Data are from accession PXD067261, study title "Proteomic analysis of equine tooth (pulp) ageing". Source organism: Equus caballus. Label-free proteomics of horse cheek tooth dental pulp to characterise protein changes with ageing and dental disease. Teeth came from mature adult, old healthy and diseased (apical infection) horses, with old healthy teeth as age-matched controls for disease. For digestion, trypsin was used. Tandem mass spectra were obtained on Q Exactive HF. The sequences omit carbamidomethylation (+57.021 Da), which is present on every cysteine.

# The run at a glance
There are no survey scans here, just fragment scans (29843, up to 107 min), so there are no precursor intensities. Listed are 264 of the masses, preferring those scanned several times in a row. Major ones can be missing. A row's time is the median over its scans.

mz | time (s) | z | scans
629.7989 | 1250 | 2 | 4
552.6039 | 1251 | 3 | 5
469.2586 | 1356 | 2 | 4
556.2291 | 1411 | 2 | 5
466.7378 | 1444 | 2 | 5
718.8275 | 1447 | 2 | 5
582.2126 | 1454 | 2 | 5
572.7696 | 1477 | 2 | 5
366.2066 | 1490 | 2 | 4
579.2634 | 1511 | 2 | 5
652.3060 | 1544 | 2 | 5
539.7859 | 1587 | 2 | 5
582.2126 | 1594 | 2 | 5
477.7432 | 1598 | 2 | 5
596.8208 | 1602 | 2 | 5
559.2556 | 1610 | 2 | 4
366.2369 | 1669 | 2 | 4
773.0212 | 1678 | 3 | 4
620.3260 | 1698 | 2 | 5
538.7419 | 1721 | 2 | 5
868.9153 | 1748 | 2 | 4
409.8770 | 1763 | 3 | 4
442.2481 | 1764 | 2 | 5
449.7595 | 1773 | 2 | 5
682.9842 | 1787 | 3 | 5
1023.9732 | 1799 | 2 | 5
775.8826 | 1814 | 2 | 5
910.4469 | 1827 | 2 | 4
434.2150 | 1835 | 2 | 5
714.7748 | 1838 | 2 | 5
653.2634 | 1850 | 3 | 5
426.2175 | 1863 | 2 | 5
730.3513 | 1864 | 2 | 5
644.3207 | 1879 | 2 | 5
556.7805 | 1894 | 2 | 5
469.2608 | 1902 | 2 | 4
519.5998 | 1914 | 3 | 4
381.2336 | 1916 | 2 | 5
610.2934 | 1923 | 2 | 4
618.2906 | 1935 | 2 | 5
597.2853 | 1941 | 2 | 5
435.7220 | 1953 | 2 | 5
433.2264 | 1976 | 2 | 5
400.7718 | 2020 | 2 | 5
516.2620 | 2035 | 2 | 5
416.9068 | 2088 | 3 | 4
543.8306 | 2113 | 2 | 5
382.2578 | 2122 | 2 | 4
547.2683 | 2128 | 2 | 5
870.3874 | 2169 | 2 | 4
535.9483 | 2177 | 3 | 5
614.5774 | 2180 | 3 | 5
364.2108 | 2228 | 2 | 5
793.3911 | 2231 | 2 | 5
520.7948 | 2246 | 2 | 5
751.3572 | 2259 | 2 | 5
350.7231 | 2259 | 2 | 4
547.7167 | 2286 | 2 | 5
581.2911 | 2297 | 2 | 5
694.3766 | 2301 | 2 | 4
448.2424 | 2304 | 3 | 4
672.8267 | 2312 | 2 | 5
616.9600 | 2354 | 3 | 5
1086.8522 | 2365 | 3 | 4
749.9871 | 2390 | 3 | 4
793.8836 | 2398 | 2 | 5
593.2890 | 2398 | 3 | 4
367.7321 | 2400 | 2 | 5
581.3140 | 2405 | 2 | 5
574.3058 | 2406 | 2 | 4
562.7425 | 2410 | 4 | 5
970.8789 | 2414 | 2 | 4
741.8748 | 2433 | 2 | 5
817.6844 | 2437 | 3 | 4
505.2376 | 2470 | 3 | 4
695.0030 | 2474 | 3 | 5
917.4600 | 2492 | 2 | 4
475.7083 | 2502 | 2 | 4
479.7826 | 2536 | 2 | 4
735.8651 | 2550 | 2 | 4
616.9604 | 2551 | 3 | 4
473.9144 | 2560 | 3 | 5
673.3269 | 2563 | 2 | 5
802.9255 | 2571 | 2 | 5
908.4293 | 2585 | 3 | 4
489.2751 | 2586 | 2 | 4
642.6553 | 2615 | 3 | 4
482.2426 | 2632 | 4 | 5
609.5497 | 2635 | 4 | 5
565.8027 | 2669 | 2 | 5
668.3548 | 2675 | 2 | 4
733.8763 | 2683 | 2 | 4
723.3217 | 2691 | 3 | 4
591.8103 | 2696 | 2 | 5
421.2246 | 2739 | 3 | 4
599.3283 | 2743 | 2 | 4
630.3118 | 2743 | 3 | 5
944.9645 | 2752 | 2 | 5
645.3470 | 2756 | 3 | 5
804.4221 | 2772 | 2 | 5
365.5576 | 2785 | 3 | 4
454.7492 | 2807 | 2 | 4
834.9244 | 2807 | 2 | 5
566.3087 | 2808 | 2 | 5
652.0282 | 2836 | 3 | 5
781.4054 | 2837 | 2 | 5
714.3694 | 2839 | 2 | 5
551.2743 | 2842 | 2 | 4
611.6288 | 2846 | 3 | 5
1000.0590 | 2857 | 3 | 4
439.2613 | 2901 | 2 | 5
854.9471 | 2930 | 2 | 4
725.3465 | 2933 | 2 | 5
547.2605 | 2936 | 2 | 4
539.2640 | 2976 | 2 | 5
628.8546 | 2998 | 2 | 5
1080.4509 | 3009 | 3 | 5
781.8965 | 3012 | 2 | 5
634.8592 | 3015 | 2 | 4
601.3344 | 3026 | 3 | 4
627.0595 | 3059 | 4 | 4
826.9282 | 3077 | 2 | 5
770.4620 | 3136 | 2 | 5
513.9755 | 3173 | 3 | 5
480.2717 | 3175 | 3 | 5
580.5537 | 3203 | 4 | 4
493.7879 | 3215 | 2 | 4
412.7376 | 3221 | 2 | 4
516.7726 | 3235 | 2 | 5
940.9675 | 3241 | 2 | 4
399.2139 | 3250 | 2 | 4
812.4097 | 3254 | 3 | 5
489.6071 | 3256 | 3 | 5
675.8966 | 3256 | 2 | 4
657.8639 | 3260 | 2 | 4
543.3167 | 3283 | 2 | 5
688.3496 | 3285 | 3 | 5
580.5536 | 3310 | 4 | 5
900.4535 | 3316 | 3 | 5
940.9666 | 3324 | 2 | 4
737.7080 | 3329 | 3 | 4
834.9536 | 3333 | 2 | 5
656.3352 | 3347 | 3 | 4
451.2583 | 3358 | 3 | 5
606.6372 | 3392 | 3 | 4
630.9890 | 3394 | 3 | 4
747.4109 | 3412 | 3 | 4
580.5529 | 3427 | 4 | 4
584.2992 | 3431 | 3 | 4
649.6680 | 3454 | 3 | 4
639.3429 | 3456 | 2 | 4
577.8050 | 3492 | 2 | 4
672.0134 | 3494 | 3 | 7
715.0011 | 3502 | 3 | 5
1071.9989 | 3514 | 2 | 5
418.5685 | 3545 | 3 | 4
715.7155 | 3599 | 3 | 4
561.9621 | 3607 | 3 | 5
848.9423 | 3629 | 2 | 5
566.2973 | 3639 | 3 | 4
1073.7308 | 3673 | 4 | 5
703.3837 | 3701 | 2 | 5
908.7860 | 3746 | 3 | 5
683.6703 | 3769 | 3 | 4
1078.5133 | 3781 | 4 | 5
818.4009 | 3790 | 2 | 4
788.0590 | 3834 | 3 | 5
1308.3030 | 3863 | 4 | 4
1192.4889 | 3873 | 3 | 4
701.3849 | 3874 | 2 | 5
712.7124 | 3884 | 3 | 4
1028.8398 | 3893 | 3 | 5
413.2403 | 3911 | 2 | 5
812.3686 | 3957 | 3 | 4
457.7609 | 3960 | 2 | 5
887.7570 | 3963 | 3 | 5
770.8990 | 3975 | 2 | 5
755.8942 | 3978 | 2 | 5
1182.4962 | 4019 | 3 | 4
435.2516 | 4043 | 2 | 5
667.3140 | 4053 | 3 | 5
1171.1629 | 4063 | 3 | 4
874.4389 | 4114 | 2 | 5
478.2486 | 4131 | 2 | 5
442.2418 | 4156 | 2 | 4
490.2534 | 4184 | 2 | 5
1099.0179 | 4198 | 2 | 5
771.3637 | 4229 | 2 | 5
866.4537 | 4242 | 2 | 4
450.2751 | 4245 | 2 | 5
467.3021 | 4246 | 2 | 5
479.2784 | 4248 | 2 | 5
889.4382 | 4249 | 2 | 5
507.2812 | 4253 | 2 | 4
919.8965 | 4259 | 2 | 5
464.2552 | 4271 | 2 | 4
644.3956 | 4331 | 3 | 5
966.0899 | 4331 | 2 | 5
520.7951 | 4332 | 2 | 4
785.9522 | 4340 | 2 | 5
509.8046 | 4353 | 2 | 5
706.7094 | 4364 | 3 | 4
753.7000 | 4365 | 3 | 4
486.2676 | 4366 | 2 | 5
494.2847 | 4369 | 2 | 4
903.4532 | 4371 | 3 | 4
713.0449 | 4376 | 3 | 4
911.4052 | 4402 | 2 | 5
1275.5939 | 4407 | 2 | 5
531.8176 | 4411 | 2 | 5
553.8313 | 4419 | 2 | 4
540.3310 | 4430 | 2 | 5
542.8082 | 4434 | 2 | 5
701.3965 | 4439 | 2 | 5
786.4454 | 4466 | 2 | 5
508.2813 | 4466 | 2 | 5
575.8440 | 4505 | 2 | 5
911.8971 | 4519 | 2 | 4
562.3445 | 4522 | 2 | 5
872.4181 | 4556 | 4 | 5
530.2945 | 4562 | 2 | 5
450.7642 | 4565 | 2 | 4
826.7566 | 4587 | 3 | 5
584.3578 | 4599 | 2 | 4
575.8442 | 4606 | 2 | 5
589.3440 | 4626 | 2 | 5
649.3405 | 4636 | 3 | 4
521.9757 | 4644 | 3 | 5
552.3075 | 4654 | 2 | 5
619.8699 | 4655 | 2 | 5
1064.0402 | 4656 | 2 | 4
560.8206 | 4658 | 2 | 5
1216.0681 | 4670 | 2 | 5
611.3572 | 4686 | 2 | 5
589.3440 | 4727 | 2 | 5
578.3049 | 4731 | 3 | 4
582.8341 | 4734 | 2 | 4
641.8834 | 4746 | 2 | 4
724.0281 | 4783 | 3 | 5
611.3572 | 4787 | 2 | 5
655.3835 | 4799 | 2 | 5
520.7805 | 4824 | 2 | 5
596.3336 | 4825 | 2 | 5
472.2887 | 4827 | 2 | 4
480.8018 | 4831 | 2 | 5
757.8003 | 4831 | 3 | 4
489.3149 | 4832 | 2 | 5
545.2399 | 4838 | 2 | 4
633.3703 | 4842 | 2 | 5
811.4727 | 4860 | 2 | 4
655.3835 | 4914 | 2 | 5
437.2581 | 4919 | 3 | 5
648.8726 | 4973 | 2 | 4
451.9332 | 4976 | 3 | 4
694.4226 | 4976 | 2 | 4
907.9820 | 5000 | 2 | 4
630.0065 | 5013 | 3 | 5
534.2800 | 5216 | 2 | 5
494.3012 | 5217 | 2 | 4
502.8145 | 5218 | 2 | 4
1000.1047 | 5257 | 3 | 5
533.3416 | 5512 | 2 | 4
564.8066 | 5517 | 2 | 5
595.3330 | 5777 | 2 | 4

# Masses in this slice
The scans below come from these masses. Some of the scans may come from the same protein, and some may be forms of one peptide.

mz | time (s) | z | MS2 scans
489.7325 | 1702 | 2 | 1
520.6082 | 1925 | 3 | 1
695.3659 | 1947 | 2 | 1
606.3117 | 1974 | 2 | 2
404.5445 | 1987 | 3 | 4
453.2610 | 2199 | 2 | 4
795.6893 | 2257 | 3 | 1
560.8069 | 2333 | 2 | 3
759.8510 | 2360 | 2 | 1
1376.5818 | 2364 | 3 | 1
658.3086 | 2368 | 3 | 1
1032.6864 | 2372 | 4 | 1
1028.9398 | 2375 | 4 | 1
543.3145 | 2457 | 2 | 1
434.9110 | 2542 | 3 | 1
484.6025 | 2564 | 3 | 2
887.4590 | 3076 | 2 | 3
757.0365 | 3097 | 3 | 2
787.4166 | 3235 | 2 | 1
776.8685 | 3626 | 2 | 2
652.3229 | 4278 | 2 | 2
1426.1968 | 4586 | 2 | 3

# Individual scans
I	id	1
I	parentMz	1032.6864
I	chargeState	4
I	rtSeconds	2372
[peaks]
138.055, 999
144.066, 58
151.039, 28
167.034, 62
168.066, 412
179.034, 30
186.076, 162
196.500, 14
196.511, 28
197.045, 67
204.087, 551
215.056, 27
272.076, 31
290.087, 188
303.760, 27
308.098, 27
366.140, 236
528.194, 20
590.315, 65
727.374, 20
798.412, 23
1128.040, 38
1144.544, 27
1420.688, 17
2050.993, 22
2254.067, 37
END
Identified fragments:
590.315: y6
727.374: y7 +H
798.412: y8 +A
1144.544: y11 +CSV
1420.688: y13 +YI
138.055: ox HexNAc fragment
144.066: ox HexNAc fragment
168.066: ox HexNAc-2H2O
186.076: ox HexNAc-H2O
204.087: ox HexNAc
290.087: ox NeuGc-H2O
308.098: ox NeuGc
366.140: ox HexHexNAc
528.194: ox Hex2HexNAc
2050.993: Y0
2254.067: Y1
Best match: SSLN[Glycan:HexNAc4Hex4NeuGc2]QTYICSVAHPASSTK via the M+2 peak
Probability correct: 90%
From: Immunoglobulin heavy constant mu (IGHM, H9GZQ9)

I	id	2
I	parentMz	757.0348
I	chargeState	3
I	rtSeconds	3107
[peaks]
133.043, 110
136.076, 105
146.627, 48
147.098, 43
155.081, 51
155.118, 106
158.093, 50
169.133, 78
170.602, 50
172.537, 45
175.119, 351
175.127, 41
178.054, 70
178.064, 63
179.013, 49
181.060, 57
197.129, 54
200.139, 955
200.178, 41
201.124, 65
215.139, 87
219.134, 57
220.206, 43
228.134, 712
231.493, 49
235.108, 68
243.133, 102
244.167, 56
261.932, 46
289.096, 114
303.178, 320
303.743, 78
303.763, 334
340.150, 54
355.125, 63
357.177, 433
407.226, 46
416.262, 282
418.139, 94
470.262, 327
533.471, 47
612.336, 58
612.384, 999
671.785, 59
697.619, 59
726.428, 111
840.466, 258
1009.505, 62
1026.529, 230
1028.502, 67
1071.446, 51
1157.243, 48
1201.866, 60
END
Identified fragments:
175.119: y1 +R
303.178: y2 +Q
416.262: y3 +L
612.384: y5 +PV
726.428: y6 +N
840.466: y7 +N
1026.529: y9 +GE
228.134: b2 +NI
357.177: b3 +E
470.262: b4 +L
158.093: y1-NH3
1009.505: y9-NH3
340.150: b3-NH3
200.139: a2
169.133: int. PV-CO
197.129: int. PV
215.139: int. IE-CO
243.133: int. IE
289.096: int. CQ
418.139: int. CQE
133.043: imm C(cam)
Best match: NIELICQENEGENNPVLQR
Probability correct: 99%
From: Microtubule-associated protein RP/EB family member 1 (MAPRE1, A0A3Q2KTH0)

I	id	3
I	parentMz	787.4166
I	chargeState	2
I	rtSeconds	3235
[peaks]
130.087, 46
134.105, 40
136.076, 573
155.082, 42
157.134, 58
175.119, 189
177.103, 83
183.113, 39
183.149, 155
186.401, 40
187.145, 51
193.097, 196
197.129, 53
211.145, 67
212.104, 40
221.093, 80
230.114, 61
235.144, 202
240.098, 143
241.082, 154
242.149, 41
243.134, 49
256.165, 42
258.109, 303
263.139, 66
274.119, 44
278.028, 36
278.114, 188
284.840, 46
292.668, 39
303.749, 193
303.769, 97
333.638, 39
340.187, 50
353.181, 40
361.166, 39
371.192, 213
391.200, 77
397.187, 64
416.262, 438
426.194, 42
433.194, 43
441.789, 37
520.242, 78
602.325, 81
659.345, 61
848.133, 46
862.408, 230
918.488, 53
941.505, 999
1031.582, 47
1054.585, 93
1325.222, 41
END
Identified fragments:
175.119: y1 +R
416.262: y4 +GAL
602.325: y6 +AD
941.505: y9 +PLE
1054.585: y10 +L
263.139: b2 +YV
391.200: b3 +Q
520.242: b4 +E
235.144: a2
183.149: int. LP-CO
211.145: int. LP
230.114: int. QE-CO
240.098: int. QE-H2O
242.149: int. GAL
243.134: int. EL
258.109: int. QE
340.187: int. ELP
353.181: int. QEL-H2O
371.192: int. QEL
136.076: imm Y
Best match: YVQELPLEADGALR
Probability correct: 99%
From: von Willebrand factor A domain-containing protein 5A (VWA5A, F6TSA1)

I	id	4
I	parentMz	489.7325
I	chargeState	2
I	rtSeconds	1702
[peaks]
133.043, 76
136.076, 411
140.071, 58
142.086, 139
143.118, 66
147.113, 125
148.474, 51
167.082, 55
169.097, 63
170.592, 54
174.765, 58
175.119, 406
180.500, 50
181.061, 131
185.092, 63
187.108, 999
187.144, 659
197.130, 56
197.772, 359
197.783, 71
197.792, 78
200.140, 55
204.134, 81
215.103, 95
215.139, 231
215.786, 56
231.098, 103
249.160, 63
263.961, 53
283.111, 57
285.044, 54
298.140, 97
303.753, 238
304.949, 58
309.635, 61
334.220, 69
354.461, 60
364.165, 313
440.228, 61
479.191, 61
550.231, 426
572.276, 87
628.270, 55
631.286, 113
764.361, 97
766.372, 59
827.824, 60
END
Identified fragments:
147.113: y1 +K
204.134: y2 +G
364.165: y3 +C
479.191: y4 +D
550.231: y5 +A
764.361: y7 +TI
215.103: b2 +DV
231.098: y4-H2O²⁺
298.140: b3-H2O
187.108: a2
133.043: imm C(cam)
Best match: DVTIADCGK
Probability correct: 99%
From: Peptidyl-prolyl cis-trans isomerase (PPIB, A5YBL8)

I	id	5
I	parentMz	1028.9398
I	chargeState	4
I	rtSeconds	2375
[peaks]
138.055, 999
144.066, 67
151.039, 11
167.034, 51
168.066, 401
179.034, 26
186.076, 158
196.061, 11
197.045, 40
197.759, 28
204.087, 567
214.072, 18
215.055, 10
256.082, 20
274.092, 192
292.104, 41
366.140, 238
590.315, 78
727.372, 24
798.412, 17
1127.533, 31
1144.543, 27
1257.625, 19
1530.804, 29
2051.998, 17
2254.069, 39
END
Identified fragments: none
Best match: no confident match

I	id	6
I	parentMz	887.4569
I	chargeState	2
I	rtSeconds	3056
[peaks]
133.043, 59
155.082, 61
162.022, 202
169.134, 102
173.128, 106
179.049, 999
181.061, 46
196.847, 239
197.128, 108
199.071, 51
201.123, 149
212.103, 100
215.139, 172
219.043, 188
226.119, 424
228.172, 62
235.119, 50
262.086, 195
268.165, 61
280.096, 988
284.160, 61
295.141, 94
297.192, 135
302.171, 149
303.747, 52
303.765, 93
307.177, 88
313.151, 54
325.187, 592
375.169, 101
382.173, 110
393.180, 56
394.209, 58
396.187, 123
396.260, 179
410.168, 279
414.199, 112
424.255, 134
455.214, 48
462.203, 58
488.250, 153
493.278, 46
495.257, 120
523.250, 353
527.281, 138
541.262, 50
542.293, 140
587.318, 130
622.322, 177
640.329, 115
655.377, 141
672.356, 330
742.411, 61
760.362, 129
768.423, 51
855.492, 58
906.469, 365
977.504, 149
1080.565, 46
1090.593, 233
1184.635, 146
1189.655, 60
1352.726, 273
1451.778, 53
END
Identified fragments:
179.049: y1 +C
280.096: y2 +T
393.180: y3 +L
541.262: b6
640.329: b7 +V
768.423: b8 +K
1080.565: b11 +PSQ
262.086: y2-H2O
375.169: y3-H2O
462.203: y4-H2O
199.071: b2-H2O
410.168: b5-H2O
523.250: b6-H2O
622.322: b7-H2O
212.103: int. GPG
268.165: int. PGL
284.160: int. TLS-H2O
295.141: int. PSQ-H2O
302.171: int. TLS
313.151: int. PSQ
325.187: int. GPGL
414.199: int. PSQT
527.281: int. PSQTL
133.043: imm C(cam)
Best match: ESGPGLVKPSQTLSLTC
Probability correct: 90%
From: Immunoglobulin heavy constant mu (IGHM, H9GZQ9)

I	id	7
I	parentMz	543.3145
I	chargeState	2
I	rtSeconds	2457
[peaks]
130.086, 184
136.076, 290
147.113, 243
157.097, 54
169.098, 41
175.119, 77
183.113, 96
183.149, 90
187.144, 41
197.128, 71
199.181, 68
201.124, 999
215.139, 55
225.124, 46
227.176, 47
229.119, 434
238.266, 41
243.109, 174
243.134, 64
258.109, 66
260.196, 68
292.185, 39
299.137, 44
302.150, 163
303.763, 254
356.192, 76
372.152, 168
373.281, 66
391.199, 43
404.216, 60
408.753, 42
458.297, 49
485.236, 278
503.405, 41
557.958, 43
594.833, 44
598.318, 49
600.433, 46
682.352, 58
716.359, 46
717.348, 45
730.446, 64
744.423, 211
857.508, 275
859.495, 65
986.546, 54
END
Identified fragments:
147.113: y1 +K
260.196: y2 +I
373.281: y3 +L
744.423: y6 +NQE
857.508: y7 +L
986.546: y8 +E
229.119: b2 +VE
130.086: y1-NH3
201.124: a2
199.181: int. LI-CO
215.139: int. EL-CO
225.124: int. EL-H2O
227.176: int. LI
243.109: int. NQ
243.134: int. EL
258.109: int. QE
356.192: int. LNQ
372.152: int. NQE
485.236: int. ELNQ
Best match: VELNQELIK
Probability correct: 99%
From: RING-type E3 ubiquitin transferase (TRIM25, F6TYY3)

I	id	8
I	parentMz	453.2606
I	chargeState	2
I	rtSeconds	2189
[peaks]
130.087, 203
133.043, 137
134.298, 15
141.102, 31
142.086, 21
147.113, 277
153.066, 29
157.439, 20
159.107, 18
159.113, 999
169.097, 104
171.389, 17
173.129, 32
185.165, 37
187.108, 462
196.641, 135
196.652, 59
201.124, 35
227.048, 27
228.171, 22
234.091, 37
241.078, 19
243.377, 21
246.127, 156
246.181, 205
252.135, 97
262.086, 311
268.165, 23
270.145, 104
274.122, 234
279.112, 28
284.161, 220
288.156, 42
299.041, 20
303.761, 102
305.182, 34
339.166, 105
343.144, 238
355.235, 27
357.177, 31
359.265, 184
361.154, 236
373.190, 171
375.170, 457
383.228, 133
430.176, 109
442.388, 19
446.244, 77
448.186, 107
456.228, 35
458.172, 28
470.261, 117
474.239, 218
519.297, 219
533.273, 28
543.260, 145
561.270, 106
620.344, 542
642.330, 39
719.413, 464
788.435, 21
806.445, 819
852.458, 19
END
Identified fragments:
147.113: y1 +K
246.181: y2 +V
359.265: y3 +L
519.297: y4 +C
620.344: y5 +T
719.413: y6 +V
806.445: y7 +S
187.108: b2 +VS
130.087: y1-NH3
228.171: y2-H2O
788.435: y7-H2O
169.097: b2-H2O
268.165: b3-H2O
642.330: b6-H2O
159.113: a2
173.129: int. VT-CO
201.124: int. VT
234.091: int. TC-CO
246.127: int. CL-CO
262.086: int. TC
270.145: int. SVT-H2O
274.122: int. CL
288.156: int. SVT
343.144: int. VTC-H2O
361.154: int. VTC
373.190: int. CLV
375.170: int. TCL
448.186: int. SVTC
474.239: int. VTCL
133.043: imm C(cam)
Best match: VSVTCLVK
Probability correct: 99%
From: Immunoglobulin heavy constant mu (IGHM, H9GZQ9)

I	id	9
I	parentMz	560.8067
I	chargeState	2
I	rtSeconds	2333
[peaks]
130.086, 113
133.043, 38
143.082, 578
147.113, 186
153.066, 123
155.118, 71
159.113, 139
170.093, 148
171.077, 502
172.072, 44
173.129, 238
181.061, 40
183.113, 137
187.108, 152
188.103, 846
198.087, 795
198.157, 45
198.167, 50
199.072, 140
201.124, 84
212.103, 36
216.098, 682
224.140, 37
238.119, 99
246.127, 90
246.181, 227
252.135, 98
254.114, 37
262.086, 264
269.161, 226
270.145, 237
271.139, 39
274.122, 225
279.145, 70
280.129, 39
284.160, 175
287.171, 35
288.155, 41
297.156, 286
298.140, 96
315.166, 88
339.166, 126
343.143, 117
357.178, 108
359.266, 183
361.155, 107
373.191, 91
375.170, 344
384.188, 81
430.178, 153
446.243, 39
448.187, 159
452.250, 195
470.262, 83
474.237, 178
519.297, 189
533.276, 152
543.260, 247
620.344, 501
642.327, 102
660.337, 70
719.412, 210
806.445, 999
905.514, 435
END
Compared with scan 8, the neutral mass is about 215.09 Da heavier. The peaks in common include that scan's y1, y2, y3, y4, y5, y6 and y7.
Identified fragments:
147.113: y1 +K
246.181: y2 +V
359.266: y3 +L
519.297: y4 +C
620.344: y5 +T
719.412: y6 +V
806.445: y7 +S
905.514: y8 +V
216.098: b2 +NT
315.166: b3 +V
130.086: y1-NH3
198.087: b2-H2O
199.072: b2-NH3
297.156: b3-H2O
298.140: b3-NH3
384.188: b4-H2O
188.103: a2
287.171: a3
159.113: int. VS-CO
173.129: int. TV-CO
183.113: int. TV-H2O
187.108: int. VS
201.124: int. TV
246.127: int. CL-CO
262.086: int. TC
270.145: int. TVS-H2O
274.122: int. CL
288.155: int. TVS
343.143: int. VTC-H2O
361.155: int. VTC
373.191: int. CLV
375.170: int. TCL
448.187: int. SVTC
474.237: int. VTCL
133.043: imm C(cam)
Best match: NTVSVTCLVK
Probability correct: 99%
From: Immunoglobulin heavy constant mu (IGHM, H9GZQ9)

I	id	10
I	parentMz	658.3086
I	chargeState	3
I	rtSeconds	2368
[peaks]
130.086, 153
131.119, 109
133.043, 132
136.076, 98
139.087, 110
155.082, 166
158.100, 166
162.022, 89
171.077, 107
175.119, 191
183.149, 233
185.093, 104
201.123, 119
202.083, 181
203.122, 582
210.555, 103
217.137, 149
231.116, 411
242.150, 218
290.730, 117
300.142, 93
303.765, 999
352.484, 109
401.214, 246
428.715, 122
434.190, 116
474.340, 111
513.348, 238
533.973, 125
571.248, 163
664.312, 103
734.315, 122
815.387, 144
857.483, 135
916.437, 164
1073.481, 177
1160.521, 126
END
Identified fragments:
434.190: y4
571.248: y5 +H
734.315: y6 +Y
1073.481: y9 +PIE
1160.521: y10 +S
242.150: b2 +IQ
130.086: y1-NH3
133.043: imm C(cam)
136.076: imm Y
Best match: IQSNCPLSPIEYHGDDK
Probability correct: 90%
From: von Willebrand factor A domain-containing protein 5A (VWA5A, F6TSA1)

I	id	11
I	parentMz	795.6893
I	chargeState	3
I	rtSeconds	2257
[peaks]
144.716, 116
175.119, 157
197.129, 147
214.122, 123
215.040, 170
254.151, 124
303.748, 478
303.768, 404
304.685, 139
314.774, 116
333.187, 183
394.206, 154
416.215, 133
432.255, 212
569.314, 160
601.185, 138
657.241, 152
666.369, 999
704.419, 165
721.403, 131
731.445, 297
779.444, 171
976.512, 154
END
Identified fragments:
175.119: y1 +R
333.187: y3 +TG
432.255: y4 +V
569.314: y5 +H
666.369: y6 +P
779.444: y7 +L
657.241: b6-H2O
197.129: int. PV
Best match: QQSGCNPVTGQCECLPHVTGR
Probability correct: 90%
From: Laminin subunit gamma-1 (LAMC1, F7CV04)

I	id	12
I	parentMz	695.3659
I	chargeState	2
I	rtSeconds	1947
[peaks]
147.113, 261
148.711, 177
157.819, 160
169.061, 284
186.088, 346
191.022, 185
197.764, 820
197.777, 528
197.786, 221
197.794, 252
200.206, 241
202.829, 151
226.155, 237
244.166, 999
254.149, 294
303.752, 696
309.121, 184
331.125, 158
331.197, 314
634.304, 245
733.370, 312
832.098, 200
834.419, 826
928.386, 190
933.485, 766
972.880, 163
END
Identified fragments:
147.113: y1 +K
244.166: y2 +P
331.197: y3 +S
634.304: y6 +SSE
733.370: y7 +V
834.419: y8 +T
933.485: y9 +V
186.088: b2 +GQ
226.155: y2-H2O
169.061: b2-NH3
Best match: GQGTLVTVSSESPK
Probability correct: 99%
From: Immunoglobulin heavy constant mu (IGHM, H9GZQ9)

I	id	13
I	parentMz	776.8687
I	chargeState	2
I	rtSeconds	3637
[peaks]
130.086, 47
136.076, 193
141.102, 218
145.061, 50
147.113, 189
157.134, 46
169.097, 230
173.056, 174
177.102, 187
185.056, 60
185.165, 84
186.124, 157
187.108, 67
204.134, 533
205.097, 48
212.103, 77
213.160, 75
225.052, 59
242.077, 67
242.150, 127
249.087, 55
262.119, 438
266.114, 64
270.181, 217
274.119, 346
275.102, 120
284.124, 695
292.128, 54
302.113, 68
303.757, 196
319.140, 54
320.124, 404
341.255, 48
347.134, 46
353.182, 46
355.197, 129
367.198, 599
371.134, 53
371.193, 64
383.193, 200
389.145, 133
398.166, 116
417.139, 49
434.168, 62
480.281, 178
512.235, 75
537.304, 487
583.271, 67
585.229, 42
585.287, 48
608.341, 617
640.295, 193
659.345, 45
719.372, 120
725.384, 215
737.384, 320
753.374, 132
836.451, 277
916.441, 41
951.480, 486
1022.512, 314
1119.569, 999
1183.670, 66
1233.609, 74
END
Identified fragments:
147.113: y1 +K
204.134: y2 +G
367.198: y3 +Y
480.281: y4 +L
537.304: y5 +G
608.341: y6 +A
737.384: y7 +E
836.451: y8 +V
951.480: y9 +D
1022.512: y10 +A
1119.569: y11 +P
1233.609: y12 +N
173.056: b2 +DG
320.124: b3 +F
434.168: b4 +N
130.086: y1-NH3
186.124: y2-H2O
187.108: y2-NH3
719.372: y7-H2O
302.113: b3-H2O
417.139: b4-NH3
585.229: b6-NH3
145.061: a2
292.128: a3
141.102: int. PA-CO
169.097: int. PA
177.102: int. GF-CO
205.097: int. GF
212.103: int. NP
242.150: int. AGL
262.119: int. FN
284.124: int. PAD
319.140: int. GFN
371.193: int. EAGL
383.193: int. PADV
398.166: int. NPAD
512.235: int. PADVE
583.271: int. PADVEA
136.076: imm Y
Best match: DGFNPADVEAGLYGK
Probability correct: 99%
From: Methanethiol oxidase (SELENBP1, A0A5F5PKV5)

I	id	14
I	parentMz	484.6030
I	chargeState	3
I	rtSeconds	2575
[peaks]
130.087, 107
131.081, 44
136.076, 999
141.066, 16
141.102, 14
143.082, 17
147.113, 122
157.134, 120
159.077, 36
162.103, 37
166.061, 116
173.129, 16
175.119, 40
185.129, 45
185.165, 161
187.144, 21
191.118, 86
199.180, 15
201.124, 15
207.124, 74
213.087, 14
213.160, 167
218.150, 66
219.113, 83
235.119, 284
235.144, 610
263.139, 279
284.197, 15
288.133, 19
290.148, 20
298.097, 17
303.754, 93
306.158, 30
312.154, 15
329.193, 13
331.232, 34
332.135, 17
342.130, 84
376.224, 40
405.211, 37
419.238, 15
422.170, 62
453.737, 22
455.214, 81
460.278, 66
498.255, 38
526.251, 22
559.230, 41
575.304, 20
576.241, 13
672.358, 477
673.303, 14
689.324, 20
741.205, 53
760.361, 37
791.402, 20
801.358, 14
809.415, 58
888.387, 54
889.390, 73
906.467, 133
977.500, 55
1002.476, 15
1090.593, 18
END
Identified fragments:
147.113: y1 +K
218.150: y2 +A
331.232: y3 +L
460.278: y4 +E
575.304: y5 +D
672.358: y6 +P
809.415: y7 +H
405.211: y7²⁺
906.467: y8 +P
453.737: y8²⁺
977.500: y9 +A
1090.593: y10 +L
263.139: b2 +VY
130.087: y1-NH3
201.124: y2-NH3
791.402: y7-H2O
235.144: a2
157.134: int. LA-CO
185.129: int. LA
185.165: int. VL-CO
207.124: int. PH-CO
213.087: int. PD
213.160: int. VL
235.119: int. PH
284.197: int. VLA
306.158: int. APH
342.130: int. PDE
376.224: int. YVL
419.238: int. LAPH
455.214: int. PDEL
526.251: int. PDELA
576.241: int. PHPDE
689.324: int. PHPDEL
136.076: imm Y
Best match: VYVLAPHPDELAK
Probability correct: 99%
From: Immunoglobulin heavy constant mu (IGHM, H9GZQ9)

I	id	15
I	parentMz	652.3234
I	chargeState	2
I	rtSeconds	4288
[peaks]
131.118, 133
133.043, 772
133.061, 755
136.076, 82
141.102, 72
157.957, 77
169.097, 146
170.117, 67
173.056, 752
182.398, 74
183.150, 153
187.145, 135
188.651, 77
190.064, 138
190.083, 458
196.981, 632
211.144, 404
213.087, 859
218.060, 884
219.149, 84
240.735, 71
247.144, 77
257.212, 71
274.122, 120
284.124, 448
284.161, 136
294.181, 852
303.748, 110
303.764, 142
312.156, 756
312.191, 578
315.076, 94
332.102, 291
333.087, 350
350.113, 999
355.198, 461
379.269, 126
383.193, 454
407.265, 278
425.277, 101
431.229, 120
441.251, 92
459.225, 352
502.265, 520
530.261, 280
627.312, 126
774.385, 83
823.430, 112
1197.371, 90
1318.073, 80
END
Identified fragments:
133.061: y1 +N
190.083: y2 +G
350.113: y3 +C
774.385: y7
169.097: b2 +AP
284.124: b3 +D
383.193: b4 +V
530.261: b5 +F
627.312: b6 +P
173.056: y2-NH3
332.102: y3-H2O
333.087: y3-NH3
823.430: b8-H2O
141.102: a2
355.198: a4
502.265: a5
294.181: int. PLT-H2O
312.156: int. PDV
312.191: int. PLT
425.277: int. PLTI
459.225: int. PDVF
133.043: imm C(cam)
Best match: APDVFPLTICGN
Probability correct: 99%
From: Immunoglobulin heavy constant mu (IGHM, H9GZQ9)

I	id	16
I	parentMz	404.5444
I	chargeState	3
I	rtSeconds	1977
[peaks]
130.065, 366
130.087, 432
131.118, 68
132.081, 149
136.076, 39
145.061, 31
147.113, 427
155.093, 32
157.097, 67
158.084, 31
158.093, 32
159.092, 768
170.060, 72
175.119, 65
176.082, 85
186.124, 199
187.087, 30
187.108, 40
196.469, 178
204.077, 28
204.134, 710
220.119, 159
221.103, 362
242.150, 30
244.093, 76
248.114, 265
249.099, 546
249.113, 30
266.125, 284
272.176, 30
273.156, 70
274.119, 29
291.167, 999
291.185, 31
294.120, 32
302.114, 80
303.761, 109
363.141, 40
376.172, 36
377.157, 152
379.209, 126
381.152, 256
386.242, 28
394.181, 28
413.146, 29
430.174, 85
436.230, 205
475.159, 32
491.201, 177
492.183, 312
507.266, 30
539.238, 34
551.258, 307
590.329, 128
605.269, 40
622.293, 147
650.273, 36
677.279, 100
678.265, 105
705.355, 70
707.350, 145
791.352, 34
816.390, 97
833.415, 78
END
Identified fragments:
147.113: y1 +K
204.134: y2 +G
291.167: y3 +S
590.329: y5 +WL
705.355: y6 +D
833.415: y7 +Q
242.150: b2 +IQ
379.209: b3 +H
507.266: b4 +Q
622.293: b5 +D
130.087: y1-NH3
186.124: y2-H2O
187.108: y2-NH3
273.156: y3-H2O
386.242: y4-H2O
816.390: y7-NH3
605.269: b5-NH3
791.352: b6-NH3
145.061: int. SG
244.093: int. QD
266.125: int. QH
274.119: int. DW-CO
302.114: int. DW
381.152: int. HQD
394.181: int. QHQ
430.174: int. QDW
159.092: imm W
Best match: IQHQDWLSGK
Probability correct: 99%
From: Immunoglobulin heavy constant mu (IGHM, H9GZQ9)

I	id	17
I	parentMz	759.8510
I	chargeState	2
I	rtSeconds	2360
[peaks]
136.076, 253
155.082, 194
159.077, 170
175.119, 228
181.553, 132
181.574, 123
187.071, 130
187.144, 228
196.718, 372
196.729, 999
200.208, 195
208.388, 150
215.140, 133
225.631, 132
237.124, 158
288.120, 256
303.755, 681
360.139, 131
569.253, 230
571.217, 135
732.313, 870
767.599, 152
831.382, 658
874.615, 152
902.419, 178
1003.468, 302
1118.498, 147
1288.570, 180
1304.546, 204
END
Identified fragments:
175.119: y1 +R
569.253: y4 +YCA
732.313: y5 +Y
831.382: y6 +V
902.419: y7 +A
1003.468: y8 +T
1118.498: y9 +D
1304.546: y11 +GE
215.140: b2 +LT
187.144: a2
159.077: int. TG
187.071: int. GE
288.120: int. TGE
136.076: imm Y
Best match: LTGEDTAVYYCAR
Probability correct: 99%
From: Immunoglobulin heavy constant mu (IGHM, H9GZQ9)

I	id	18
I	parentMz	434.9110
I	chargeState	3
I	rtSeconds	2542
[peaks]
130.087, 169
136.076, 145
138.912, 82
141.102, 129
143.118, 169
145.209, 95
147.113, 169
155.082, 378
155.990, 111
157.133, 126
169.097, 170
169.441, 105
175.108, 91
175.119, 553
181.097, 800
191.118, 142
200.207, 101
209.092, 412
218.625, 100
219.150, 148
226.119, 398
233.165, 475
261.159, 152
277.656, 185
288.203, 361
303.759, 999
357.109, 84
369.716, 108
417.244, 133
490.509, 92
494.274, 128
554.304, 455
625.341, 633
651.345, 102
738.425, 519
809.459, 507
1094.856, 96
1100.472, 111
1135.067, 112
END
Identified fragments:
175.119: y1 +R
288.203: y2 +I
417.244: y3 +E
554.304: y4 +H
277.656: y4²⁺
625.341: y5 +A
738.425: y6 +L
369.716: y6²⁺
809.459: y7 +A
209.092: b2-H2O
226.119: int. GPA
Best match: EPLGPALAHEIR
Probability correct: 99%
From: Methanethiol oxidase (SELENBP1, A0A5F5PKV5)

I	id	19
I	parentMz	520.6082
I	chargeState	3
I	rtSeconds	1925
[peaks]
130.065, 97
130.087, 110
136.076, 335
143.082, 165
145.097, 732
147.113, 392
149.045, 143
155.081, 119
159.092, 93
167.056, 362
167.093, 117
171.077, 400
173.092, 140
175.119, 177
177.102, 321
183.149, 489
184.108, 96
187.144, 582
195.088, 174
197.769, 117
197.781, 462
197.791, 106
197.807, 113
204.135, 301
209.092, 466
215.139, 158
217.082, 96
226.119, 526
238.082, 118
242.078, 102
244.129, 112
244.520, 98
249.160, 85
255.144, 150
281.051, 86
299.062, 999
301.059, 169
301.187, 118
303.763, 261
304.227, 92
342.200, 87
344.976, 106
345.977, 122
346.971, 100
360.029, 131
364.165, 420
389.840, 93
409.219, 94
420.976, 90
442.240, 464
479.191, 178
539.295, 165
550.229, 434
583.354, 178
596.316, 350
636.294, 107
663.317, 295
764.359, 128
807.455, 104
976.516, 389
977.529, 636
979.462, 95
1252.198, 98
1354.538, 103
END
Relative to scan 4, the neutral mass is about 581.35 Da heavier. Recurring here: that scan's y1, y2, y3, y4, y5 and y7.
Identified fragments:
147.113: y1 +K
204.135: y2 +G
364.165: y3 +C
479.191: y4 +D
550.229: y5 +A
663.317: y6 +I
764.359: y7 +T
244.129: b2 +DK
130.087: y1-NH3
226.119: b2-H2O
Best match: DKPLKDVTIADCGK
Probability correct: 99%
From: Peptidyl-prolyl cis-trans isomerase (PPIB, A5YBL8)

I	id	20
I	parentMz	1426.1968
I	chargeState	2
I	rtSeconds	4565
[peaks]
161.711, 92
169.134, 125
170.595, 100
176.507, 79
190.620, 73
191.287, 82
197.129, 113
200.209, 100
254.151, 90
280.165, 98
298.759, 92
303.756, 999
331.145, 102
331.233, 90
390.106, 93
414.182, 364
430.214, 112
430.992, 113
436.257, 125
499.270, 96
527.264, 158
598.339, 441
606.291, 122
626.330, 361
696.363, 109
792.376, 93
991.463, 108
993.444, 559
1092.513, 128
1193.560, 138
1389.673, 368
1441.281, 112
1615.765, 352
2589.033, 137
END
Identified fragments:
331.233: y3 +ALK
606.291: y5 +CD
993.444: y8 +SWN
1092.513: y9 +V
1193.560: y10 +T
1389.673: y12 +PV
1615.765: y14 +PE
197.129: b2 +VP
626.330: b6
169.134: a2
598.339: a6
254.151: int. PVG
331.145: int. GCL
390.106: int. NCD
414.182: int. PVGC
430.214: int. VGCL
527.264: int. PVGCL
Best match: VPVGCLVSNYFPEPVTVSWNCDALK
Probability correct: 90%
From: Immunoglobulin heavy constant mu (IGHM, H9GZQ9)

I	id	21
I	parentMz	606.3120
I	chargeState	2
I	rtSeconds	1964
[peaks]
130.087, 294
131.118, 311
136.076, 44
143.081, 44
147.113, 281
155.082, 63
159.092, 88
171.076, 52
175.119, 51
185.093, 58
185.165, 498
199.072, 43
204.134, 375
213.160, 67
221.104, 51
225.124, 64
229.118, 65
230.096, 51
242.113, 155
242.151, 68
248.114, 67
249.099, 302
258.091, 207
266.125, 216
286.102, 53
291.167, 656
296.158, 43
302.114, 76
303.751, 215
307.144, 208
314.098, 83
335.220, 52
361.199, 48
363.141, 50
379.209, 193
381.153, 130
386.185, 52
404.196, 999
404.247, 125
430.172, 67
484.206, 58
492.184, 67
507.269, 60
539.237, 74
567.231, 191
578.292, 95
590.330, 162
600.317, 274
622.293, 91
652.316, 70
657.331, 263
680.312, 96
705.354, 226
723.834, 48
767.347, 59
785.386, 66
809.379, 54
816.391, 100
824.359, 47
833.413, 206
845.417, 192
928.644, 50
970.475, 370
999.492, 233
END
Same neutral mass as scan 16, at another charge and at about the same time. Recurring here: that scan's b4, b5, y1, y2, y3, y5, y6 and y7.
Identified fragments:
147.113: y1 +K
204.134: y2 +G
291.167: y3 +S
404.247: y4 +L
590.330: y5 +W
705.354: y6 +D
833.413: y7 +Q
970.475: y8 +H
242.151: b2 +IQ
379.209: b3 +H
507.269: b4 +Q
622.293: b5 +D
130.087: y1-NH3
816.391: y7-NH3
225.124: b2-NH3
361.199: b3-H2O
381.153: int. HQD
430.172: int. QDW
567.231: int. HQDW
159.092: imm W
Best match: IQHQDWLSGK
Probability correct: 99%
From: Immunoglobulin heavy constant mu (IGHM, H9GZQ9)
Apparently also in the isolation window: IVGPSGTPVPCK (2+, m/z 606.33): b2 213.160, y2 307.144, y3 404.196, y5 600.317, y8 845.417, y10 999.492

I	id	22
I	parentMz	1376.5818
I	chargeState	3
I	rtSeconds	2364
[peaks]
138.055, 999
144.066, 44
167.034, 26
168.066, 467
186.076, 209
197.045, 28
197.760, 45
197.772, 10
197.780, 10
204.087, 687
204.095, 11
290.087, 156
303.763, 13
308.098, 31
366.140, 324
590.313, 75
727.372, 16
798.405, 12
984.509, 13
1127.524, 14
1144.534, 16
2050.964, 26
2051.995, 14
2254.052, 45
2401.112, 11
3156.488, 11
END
Identified fragments: none
Best match: no peptide assigned

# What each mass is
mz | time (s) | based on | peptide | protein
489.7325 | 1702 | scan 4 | DVTIADCGK | PPIB
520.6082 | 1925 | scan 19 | DKPLKDVTIADCGK | PPIB
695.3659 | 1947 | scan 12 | GQGTLVTVSSESPK | IGHM
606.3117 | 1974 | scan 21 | IQHQDWLSGK | IGHM
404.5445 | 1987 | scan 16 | IQHQDWLSGK | IGHM
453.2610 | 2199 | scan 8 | VSVTCLVK | IGHM
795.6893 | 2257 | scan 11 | QQSGCNPVTGQCECLPHVTGR | LAMC1
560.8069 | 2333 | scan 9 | NTVSVTCLVK | IGHM
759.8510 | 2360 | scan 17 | LTGEDTAVYYCAR | IGHM
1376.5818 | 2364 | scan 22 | unknown | -
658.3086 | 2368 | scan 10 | IQSNCPLSPIEYHGDDK | VWA5A
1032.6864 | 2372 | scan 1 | SSLN[Glycan:HexNAc4Hex4NeuGc2]QTYICSVAHPASSTK via the M+2 peak | IGHM
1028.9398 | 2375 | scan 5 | unknown | -
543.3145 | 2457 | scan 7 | VELNQELIK | TRIM25
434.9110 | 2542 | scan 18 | EPLGPALAHEIR | SELENBP1
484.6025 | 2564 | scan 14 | VYVLAPHPDELAK | IGHM
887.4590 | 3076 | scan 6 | ESGPGLVKPSQTLSLTC | IGHM
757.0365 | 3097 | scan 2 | NIELICQENEGENNPVLQR | MAPRE1
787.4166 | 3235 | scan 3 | YVQELPLEADGALR | VWA5A
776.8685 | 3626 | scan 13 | DGFNPADVEAGLYGK | SELENBP1
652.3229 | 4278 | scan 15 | APDVFPLTICGN | IGHM
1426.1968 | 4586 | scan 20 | VPVGCLVSNYFPEPVTVSWNCDALK | IGHM

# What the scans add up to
- Scans 1, 6, 8, 9, 12, 14, 15, 16, 17, 20 and 21: 10 peptides of Immunoglobulin heavy constant mu (IGHM, H9GZQ9). These scans cover residues 25-41, 104-116, 121-146, 152-176, 203-221, 315-324 and 355-377 of its 525 residues.
- Scans 3 and 10: 2 peptides of von Willebrand factor A domain-containing protein 5A (VWA5A, F6TSA1). These scans cover residues 129-142 and 195-211 of its 791 residues.
- Scans 4 and 19: 2 peptides of Peptidyl-prolyl cis-trans isomerase (PPIB, A5YBL8). These scans cover residues 191-204 of its 216 residues.
- Scans 13 and 18: 2 peptides of Methanethiol oxidase (SELENBP1, A0A5F5PKV5). These scans cover residues 238-252 and 475-486 of its 498 residues.